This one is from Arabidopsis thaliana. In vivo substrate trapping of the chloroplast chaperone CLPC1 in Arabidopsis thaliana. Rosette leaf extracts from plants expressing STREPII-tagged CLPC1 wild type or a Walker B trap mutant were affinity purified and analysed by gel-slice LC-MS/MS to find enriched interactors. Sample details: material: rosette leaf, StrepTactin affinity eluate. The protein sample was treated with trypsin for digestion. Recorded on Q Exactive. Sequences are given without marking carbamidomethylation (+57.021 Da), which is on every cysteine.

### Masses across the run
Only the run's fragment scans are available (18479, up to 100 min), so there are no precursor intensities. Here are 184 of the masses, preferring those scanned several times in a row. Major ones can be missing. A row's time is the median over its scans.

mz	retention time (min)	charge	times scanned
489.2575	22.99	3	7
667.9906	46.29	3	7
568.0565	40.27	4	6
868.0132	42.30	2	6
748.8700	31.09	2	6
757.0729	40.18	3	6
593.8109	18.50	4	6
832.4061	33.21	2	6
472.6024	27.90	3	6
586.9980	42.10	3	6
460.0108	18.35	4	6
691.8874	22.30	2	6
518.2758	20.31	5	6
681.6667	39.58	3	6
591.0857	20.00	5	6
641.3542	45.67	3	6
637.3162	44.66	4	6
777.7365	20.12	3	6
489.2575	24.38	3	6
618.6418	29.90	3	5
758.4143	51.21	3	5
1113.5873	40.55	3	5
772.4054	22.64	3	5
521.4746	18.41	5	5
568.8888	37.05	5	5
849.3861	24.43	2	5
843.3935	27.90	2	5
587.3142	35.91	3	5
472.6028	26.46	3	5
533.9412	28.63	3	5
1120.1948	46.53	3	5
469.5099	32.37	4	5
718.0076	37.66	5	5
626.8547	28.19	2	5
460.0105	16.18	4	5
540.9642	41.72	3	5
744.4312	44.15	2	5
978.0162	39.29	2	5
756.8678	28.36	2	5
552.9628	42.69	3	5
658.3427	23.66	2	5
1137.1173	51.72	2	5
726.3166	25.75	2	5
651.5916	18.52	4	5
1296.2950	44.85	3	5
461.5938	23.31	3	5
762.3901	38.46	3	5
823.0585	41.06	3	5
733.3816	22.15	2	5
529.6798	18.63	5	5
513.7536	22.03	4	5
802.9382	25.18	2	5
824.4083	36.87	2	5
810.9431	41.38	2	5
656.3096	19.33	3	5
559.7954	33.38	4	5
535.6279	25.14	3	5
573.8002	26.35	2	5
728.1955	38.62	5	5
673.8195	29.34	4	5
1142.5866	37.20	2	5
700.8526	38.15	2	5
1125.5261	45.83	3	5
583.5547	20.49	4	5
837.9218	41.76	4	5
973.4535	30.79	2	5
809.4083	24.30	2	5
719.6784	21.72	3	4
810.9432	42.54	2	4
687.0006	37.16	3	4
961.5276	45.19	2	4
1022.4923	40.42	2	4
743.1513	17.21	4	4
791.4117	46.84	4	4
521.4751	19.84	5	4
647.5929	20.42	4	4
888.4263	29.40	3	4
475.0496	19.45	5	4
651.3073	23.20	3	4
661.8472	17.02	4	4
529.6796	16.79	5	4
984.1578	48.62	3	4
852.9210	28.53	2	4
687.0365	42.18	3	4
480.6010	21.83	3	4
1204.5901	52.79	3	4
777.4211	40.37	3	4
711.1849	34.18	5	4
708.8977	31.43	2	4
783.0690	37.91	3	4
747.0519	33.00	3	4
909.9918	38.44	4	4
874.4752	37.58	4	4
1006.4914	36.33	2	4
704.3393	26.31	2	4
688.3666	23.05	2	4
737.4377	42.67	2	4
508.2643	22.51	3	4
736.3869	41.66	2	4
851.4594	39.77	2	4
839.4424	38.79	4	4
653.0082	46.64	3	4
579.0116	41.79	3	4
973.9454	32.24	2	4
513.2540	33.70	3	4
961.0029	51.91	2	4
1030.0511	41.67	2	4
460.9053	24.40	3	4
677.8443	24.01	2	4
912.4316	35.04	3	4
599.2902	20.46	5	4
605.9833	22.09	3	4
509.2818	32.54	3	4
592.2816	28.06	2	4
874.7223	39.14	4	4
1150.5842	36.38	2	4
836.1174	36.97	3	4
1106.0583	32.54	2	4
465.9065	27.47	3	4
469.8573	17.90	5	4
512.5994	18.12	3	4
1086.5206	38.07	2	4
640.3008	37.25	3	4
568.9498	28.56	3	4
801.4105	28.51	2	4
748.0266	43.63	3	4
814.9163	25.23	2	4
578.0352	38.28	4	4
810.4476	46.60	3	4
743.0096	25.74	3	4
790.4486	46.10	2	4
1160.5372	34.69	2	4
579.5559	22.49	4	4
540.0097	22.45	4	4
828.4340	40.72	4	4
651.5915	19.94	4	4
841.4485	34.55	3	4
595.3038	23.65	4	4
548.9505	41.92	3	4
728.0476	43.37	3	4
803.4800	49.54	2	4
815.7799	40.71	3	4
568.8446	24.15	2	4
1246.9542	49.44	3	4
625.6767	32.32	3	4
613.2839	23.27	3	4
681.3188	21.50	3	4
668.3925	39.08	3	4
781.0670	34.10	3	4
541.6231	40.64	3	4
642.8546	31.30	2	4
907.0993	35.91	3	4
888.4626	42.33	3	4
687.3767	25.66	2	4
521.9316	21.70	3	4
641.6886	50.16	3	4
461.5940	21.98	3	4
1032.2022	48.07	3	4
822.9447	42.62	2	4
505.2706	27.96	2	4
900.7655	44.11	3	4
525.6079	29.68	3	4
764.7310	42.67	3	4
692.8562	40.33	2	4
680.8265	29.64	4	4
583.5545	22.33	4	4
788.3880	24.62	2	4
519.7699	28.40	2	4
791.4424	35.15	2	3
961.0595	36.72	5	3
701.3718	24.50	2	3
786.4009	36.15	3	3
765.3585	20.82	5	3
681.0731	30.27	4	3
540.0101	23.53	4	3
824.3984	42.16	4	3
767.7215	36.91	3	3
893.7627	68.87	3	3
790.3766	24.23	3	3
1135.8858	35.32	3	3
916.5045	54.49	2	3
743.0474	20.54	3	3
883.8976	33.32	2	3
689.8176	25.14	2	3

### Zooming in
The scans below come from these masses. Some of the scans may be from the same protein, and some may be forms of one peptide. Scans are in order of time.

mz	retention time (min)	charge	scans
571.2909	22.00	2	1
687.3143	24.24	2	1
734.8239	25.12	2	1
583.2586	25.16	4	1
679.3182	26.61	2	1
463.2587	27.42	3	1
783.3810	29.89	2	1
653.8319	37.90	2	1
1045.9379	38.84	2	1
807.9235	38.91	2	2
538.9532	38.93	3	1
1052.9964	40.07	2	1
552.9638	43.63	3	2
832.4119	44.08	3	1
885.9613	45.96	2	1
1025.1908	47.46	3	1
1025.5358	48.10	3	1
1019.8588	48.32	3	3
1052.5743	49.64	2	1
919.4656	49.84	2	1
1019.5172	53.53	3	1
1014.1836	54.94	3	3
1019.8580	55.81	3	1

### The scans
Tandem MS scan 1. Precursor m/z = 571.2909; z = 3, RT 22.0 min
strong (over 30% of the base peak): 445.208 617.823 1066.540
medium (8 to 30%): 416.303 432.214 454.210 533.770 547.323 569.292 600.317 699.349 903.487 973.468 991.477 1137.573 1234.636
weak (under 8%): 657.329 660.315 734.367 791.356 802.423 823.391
Proposed peptide: GGVTYPAYTDDKTVPK (very likely, 90%)
Annotation:
533.770  y9 2+
569.292  y10 2+
617.823  y11 2+
699.349  y12 2+
791.356  b8-H2O
802.423  y7
903.487  y8
1066.540  y9
1137.573  y10
1234.636  y11

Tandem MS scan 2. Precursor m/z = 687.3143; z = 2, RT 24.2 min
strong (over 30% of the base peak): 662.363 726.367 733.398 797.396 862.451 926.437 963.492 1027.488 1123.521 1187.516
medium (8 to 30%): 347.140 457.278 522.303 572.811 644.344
Proposed peptide: SVCTEAGM[Oxidation]YAIR (near certain, 99%)
Annotation:
347.140  b3
522.303  y4
662.363  y6-CH4SO
726.367  y6
733.398  y7-CH4SO
797.396  y7
926.437  y8
963.492  y9-CH4SO
1027.488  y9
1123.521  y10-CH4SO
1187.516  y10

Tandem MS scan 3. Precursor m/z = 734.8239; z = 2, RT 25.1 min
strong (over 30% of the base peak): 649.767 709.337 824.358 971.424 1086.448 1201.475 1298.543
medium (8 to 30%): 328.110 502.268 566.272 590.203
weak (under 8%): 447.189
Proposed peptide: VAPDDFDSSCTRV (near certain, 99%)
Annotation:
649.767  y11 2+
709.337  y6
824.358  y7
971.424  y8
1086.448  y9
1201.475  y10
1298.543  y11

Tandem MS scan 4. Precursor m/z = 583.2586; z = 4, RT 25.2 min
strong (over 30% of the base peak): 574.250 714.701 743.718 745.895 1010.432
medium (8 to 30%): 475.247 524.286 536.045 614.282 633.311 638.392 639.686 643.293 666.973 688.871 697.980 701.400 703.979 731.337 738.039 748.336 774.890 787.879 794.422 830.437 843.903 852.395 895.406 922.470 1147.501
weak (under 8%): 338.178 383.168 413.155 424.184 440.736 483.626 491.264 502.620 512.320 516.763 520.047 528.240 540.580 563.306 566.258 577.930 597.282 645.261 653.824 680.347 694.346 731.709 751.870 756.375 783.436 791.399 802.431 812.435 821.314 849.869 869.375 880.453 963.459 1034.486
Proposed peptide: SDEASHELNSLHDFDGTHYR (near certain, 99%)
Annotation:
338.178  y2
383.168  y9 3+
475.247  y3
528.240  b14 3+
574.250  y9 2+
614.282  y15 3+
633.311  y5
643.293  y16 3+
666.973  y17 3+
731.337  y12 2+
748.336  y6
787.879  y13 2+
852.395  y14 2+
869.375  b8
895.406  y7
1010.432  y8
1147.501  y9

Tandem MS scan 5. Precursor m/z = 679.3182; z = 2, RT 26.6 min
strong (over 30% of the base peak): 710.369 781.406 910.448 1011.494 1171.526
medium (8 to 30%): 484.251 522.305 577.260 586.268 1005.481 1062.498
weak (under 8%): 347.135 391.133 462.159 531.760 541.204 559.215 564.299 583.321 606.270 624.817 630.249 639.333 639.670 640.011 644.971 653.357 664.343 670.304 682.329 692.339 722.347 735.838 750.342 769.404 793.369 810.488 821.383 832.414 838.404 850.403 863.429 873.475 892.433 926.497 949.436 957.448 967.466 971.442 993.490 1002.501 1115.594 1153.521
Against scan 2, the neutral mass is about 15.99 Da lighter. Recurring here: scan 2's b3 and y4. Moved by the same mass: scan 2's y6 to 710.369, y7 to 781.406, y8 to 910.448, y9 to 1011.494, y10 to 1171.526.
Proposed peptide: SVCTEAGMYAIR (near certain, 99%)
Annotation:
347.135  b3
522.305  y4
559.215  b5-H2O
577.260  y10-H2O 2+
586.268  y10 2+
710.369  y6
781.406  y7
892.433  y8-H2O
910.448  y8
993.490  y9-H2O
1011.494  y9
1153.521  y10-H2O
1171.526  y10

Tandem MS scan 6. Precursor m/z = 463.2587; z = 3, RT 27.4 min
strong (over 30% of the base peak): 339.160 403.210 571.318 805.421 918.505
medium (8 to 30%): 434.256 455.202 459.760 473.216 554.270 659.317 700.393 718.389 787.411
Proposed peptide: EVQLISFHTVSK (very likely, 90%)
Annotation:
339.160  b3-H2O
403.210  y7 2+
434.256  y4
459.760  y8 2+
473.216  internal-SFHT
571.318  y5
718.389  y6
787.411  y7-H2O
805.421  y7
918.505  y8

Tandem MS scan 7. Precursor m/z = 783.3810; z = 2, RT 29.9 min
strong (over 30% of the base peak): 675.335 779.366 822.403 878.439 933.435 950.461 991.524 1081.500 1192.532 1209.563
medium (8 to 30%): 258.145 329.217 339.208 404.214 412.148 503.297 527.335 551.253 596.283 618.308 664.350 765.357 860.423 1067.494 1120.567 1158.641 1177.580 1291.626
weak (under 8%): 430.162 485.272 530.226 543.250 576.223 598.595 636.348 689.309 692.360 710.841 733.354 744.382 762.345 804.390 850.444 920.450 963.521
Proposed peptide: LGSVQMQFGDVEGAK (very likely, 90%)
Annotation:
258.145  b3
339.208  b4-H2O
404.214  y4
485.272  b5
596.283  y11-H2O 2+
618.308  y6
675.335  y7
744.382  b7
804.390  y8-H2O
822.403  y8
933.435  y9-NH3
950.461  y9
1081.500  y10
1192.532  y11-NH3
1209.563  y11

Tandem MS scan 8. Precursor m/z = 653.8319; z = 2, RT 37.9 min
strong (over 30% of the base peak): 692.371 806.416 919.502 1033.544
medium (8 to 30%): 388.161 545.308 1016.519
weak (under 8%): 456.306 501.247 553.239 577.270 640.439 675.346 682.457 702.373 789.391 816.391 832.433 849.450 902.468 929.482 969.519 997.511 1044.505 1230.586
Proposed peptide: SWNLNFGELAR (near certain, 99%)
Annotation:
388.161  b3
501.247  b4
545.308  y5
675.346  y6-NH3
692.371  y6
789.391  y7-NH3
806.416  y7
902.468  y8-NH3
919.502  y8
1016.519  y9-NH3
1033.544  y9

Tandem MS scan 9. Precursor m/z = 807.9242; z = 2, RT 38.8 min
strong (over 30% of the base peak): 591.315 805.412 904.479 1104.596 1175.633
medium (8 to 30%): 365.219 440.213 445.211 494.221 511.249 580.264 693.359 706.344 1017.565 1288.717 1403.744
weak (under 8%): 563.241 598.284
Proposed peptide: NPDLASLVVDPEFAK (near certain, 99%)
Annotation:
365.219  y3
440.213  b4
445.211  internal-PEFA
494.221  b5-NH3
511.249  b5
591.315  y5
598.284  b6
693.359  b7-H2O
706.344  y6
805.412  y7
904.479  y8
1017.565  y9
1104.596  y10
1175.633  y11
1288.717  y12
1403.744  y13

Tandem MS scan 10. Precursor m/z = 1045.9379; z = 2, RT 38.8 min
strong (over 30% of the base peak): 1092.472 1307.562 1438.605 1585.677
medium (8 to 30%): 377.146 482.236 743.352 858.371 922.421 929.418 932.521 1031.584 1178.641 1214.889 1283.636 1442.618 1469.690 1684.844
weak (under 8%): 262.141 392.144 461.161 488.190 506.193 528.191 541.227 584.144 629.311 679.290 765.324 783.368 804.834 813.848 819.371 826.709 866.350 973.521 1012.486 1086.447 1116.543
Proposed peptide: FNDEFMSQYADNFGYSR (near certain, 99%)
Annotation:
377.146  b3
392.144  internal-DEF
482.236  y4
506.193  b4
629.311  y5
743.352  y6
858.371  y7
929.418  y8
1092.472  y9
1307.562  y11
1438.605  y12
1585.677  y13

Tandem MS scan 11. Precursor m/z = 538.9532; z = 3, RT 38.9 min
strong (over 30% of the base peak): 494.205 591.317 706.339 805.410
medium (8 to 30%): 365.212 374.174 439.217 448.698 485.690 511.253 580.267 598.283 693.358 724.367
The same neutral mass as scan 9, in a different charge state and at about the same time. The peaks in common include scan 9's b5, b6, y3, y5, y6 and y7.
Proposed peptide: NPDLASLVVDPEFAK (very likely, 90%)
Annotation:
365.212  y3
374.174  internal-PEF
511.253  b5
580.267  b6-H2O
591.317  y5
598.283  b6
693.358  b7-H2O
706.339  y6
805.410  y7

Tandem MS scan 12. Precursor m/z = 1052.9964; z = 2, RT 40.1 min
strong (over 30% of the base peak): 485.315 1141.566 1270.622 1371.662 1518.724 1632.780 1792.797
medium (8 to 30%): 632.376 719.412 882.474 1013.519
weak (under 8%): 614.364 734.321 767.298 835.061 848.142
Proposed peptide: NVVCNFTEGAMYSFPQIK (near certain, 99%)
Annotation:
485.315  y4
632.376  y5
719.412  y6
734.321  b6
882.474  y7
1013.519  y8
1141.566  y10
1270.622  y11
1371.662  y12
1518.724  y13
1632.780  y14
1792.797  y15

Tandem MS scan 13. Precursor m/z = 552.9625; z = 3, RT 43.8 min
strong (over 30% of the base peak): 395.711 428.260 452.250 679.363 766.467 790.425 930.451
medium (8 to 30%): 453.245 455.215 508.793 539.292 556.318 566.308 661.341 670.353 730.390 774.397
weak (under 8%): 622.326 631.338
Proposed peptide: LKQWFSLIDATTFS (very likely, 85%)
Annotation:
395.711  b6 2+
452.250  b7 2+
455.215  y4
508.793  b8 2+
539.292  b4-NH3
556.318  b4
566.308  b9 2+
790.425  b6

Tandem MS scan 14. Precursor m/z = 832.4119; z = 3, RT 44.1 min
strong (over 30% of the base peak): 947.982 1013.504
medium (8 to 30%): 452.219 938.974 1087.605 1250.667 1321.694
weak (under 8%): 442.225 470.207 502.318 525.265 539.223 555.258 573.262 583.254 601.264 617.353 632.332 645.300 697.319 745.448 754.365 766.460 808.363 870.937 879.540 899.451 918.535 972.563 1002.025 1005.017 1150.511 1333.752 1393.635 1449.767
Proposed peptide: N[Deamidated]GPSLMPGGSFQAYDNIKDILEK (very likely, 90%)
Annotation:
452.219  b5-H2O
502.318  y4
583.254  b6-H2O
601.264  b6
617.353  y5
745.448  y6
870.937  y15 2+
899.451  y16 2+
938.974  y17-H2O 2+
947.982  y17 2+
972.563  y8
1013.504  y18 2+
1087.605  y9
1250.667  y10
1321.694  y11
1449.767  y12

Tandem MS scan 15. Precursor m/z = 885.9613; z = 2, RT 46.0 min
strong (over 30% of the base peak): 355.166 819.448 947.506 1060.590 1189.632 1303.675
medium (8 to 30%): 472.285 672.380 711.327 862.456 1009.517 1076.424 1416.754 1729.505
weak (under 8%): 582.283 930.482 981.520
Proposed peptide: SN[Ammonia-loss]GLLNEIQFNNLVGR (long shot, 35%)
Annotation:
582.283  b6
672.380  y6
711.327  b7
819.448  y7
930.482  y8-NH3
947.506  y8
1060.590  y9
1189.632  y10
1303.675  y11
1416.754  y12

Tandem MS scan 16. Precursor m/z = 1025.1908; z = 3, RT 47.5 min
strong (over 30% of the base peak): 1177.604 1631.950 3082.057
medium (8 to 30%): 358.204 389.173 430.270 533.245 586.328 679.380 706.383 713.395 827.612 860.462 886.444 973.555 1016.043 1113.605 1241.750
Proposed peptide: QVVSLCQAPFLLDDPNVGM[Oxidation]IFPADAIAR (toss-up, 60%)
Annotation:
713.395  y7
860.462  y8
886.444  b8
973.555  y9
1113.605  y11-CH4SO
1177.604  y11

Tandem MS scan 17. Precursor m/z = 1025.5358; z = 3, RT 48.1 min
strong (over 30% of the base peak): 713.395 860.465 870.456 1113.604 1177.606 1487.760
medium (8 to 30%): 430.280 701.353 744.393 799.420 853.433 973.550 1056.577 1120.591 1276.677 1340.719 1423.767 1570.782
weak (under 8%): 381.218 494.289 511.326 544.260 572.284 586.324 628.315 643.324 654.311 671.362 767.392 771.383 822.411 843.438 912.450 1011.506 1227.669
Proposed peptide: QVVSLCQAPFLLDDPNVGM[Oxidation]IFPADAIAR with an M+1 precursor (very likely, 85%)
Annotation:
430.280  y4
586.324  internal-PFLLD
628.315  internal-PNVGM[Oxidation]I
701.353  internal-PFLLDD
713.395  y7
744.393  y14 2+
843.438  y8-NH3
860.465  y8
973.550  y9
1113.604  y11-CH4SO
1120.591  y10
1177.606  y11
1276.677  y12
1423.767  y14-CH4SO
1487.760  y14

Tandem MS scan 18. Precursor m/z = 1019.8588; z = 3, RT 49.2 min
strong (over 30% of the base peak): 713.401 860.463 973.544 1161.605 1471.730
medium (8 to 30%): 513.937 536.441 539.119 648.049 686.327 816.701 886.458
Proposed peptide: QVVSLCQAPFLLDDPNVGMIFPADAIAR (toss-up, 60%)
Annotation:
713.401  y7
860.463  y8
886.458  b8
973.544  y9
1161.605  y11

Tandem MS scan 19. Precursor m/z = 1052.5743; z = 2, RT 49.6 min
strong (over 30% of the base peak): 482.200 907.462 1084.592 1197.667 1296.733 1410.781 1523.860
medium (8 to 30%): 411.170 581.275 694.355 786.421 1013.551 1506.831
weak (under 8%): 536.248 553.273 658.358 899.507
Proposed peptide: [Gln->pyro-Glu]-QNANAVLNVIANLQQQNLR (near certain, 99%)
Annotation:
411.170  b4
482.200  b5
553.273  a6
581.275  b6
658.358  y5
694.355  b7
786.421  y6
899.507  y7
907.462  b9
1013.551  y8
1084.592  y9
1197.667  y10
1296.733  y11
1410.781  y12
1506.831  y13-NH3
1523.860  y13

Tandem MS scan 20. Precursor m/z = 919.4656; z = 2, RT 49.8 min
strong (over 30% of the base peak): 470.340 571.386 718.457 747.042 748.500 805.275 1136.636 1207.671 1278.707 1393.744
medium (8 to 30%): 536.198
Proposed peptide: SDELDAAW[Dioxidation]SLFTPLLK (toss-up, 40%)
Annotation:
470.340  y4
571.386  y5
718.457  y6
1136.636  y9
1207.671  y10
1278.707  y11
1393.744  y12

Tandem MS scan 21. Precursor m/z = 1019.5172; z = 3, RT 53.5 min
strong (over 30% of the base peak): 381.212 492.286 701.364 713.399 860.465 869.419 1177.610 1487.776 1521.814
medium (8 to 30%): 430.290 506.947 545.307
Proposed peptide: [Gln->pyro-Glu]-QVVSLCQAPFLLDDPNVGM[Oxidation]IFPADAIAR (toss-up, 60%)
Annotation:
492.286  b5-H2O
545.307  y5
713.399  y7
860.465  y8
869.419  b8
1177.610  y11
1487.776  y14

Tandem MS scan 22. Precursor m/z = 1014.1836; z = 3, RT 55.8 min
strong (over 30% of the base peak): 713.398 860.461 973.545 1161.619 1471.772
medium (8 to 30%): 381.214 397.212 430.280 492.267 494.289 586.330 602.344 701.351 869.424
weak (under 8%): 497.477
Proposed peptide: [Gln->pyro-Glu]-QVVSLCQAPFLLDDPNVGMIFPADAIAR (very likely, 90%)
Annotation:
397.212  b4
430.280  y4
586.330  internal-PFLLD
701.351  internal-PFLLDD
713.398  y7
860.461  y8
869.424  b8
973.545  y9
1161.619  y11
1471.772  y14

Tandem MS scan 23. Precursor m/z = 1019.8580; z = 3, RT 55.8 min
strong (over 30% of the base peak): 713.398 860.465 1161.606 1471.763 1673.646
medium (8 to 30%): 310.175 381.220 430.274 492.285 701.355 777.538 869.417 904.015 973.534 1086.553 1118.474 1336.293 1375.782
Against scan 22, this peptide measures about 17.02 Da heavier. Recurring here: that scan's y4, y7, y8, y9 and y11.
Proposed peptide: QVVSLCQAPFLLDDPNVGMIFPADAIAR (very likely, 90%)
Annotation:
310.175  b3-NH3
430.274  y4
713.398  y7
860.465  y8
869.417  b8-NH3
973.534  y9
1086.553  y20 2+
1161.606  y11
1471.763  b13

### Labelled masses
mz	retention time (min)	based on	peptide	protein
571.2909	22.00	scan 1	GGVTYPAYTDDKTVPK	G6PD2
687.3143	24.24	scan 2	SVCTEAGM[Oxidation]YAIR	RPT1A
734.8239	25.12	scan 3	VAPDDFDSSCTRV	TRAPPC12
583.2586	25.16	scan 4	SDEASHELNSLHDFDGTHYR	TRAPPC12
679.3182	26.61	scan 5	SVCTEAGMYAIR	RPT1A
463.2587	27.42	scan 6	EVQLISFHTVSK	GGAT2
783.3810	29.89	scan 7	LGSVQMQFGDVEGAK	TRAPPC12
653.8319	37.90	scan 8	SWNLNFGELAR	PGD1
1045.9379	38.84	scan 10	FNDEFMSQYADNFGYSR	GGAT2
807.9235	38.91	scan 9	NPDLASLVVDPEFAK	PGD1
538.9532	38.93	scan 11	NPDLASLVVDPEFAK	PGD1
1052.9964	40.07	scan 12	NVVCNFTEGAMYSFPQIK	GGAT2
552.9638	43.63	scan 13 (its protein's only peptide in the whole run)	LKQWFSLIDATTFS	G1/S-specific cyclin-E protein (A0A654F8Z2) (rests on one peptide)
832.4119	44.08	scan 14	N[Deamidated]GPSLMPGGSFQAYDNIKDILEK	PGD1
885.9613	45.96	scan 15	SN[Ammonia-loss]GLLNEIQFNNLVGR (only a guess)	TRAPPC12, if the peptide is right
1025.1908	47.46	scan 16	QVVSLCQAPFLLDDPNVGM[Oxidation]IFPADAIAR (uncertain)	GGAT2, if the peptide is right
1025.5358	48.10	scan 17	QVVSLCQAPFLLDDPNVGM[Oxidation]IFPADAIAR with an M+1 precursor	GGAT2
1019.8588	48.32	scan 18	QVVSLCQAPFLLDDPNVGMIFPADAIAR (uncertain)	GGAT2, if the peptide is right
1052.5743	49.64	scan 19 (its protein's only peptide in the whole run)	[Gln->pyro-Glu]-QNANAVLNVIANLQQQNLR	AED3 (rests on one peptide)
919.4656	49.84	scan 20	SDELDAAW[Dioxidation]SLFTPLLK (only a guess)	G6PD2, if the peptide is right
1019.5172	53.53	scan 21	[Gln->pyro-Glu]-QVVSLCQAPFLLDDPNVGM[Oxidation]IFPADAIAR (uncertain)	GGAT2, if the peptide is right
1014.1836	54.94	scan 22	[Gln->pyro-Glu]-QVVSLCQAPFLLDDPNVGMIFPADAIAR	GGAT2
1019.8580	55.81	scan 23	QVVSLCQAPFLLDDPNVGMIFPADAIAR	GGAT2

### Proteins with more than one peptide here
- Scans 3, 4 and 7: 3 peptides of Tetratricopeptide repeat (TPR)-like superfamily protein (TRAPPC12, O65669). These scans cover residues 142-161, 273-287 and 415-427 of its 427 residues. Scan 15 may belong here too.
- Scans 6, 10, 12, 17, 22 and 23: 4 peptides of Glutamate--glyoxylate aminotransferase 2 (GGAT2, Q9S7E9). These scans cover residues 61-88, 280-291, 379-396 and 464-480 of its 481 residues. Scans 16, 18 and 21 may belong here too.
- Scans 8, 9, 11 and 14: 3 peptides of 6-phosphogluconate dehydrogenase, decarboxylating 1, chloroplastic (PGD1, Q9SH69). These scans cover residues 142-164, 361-371 and 394-408 of its 487 residues.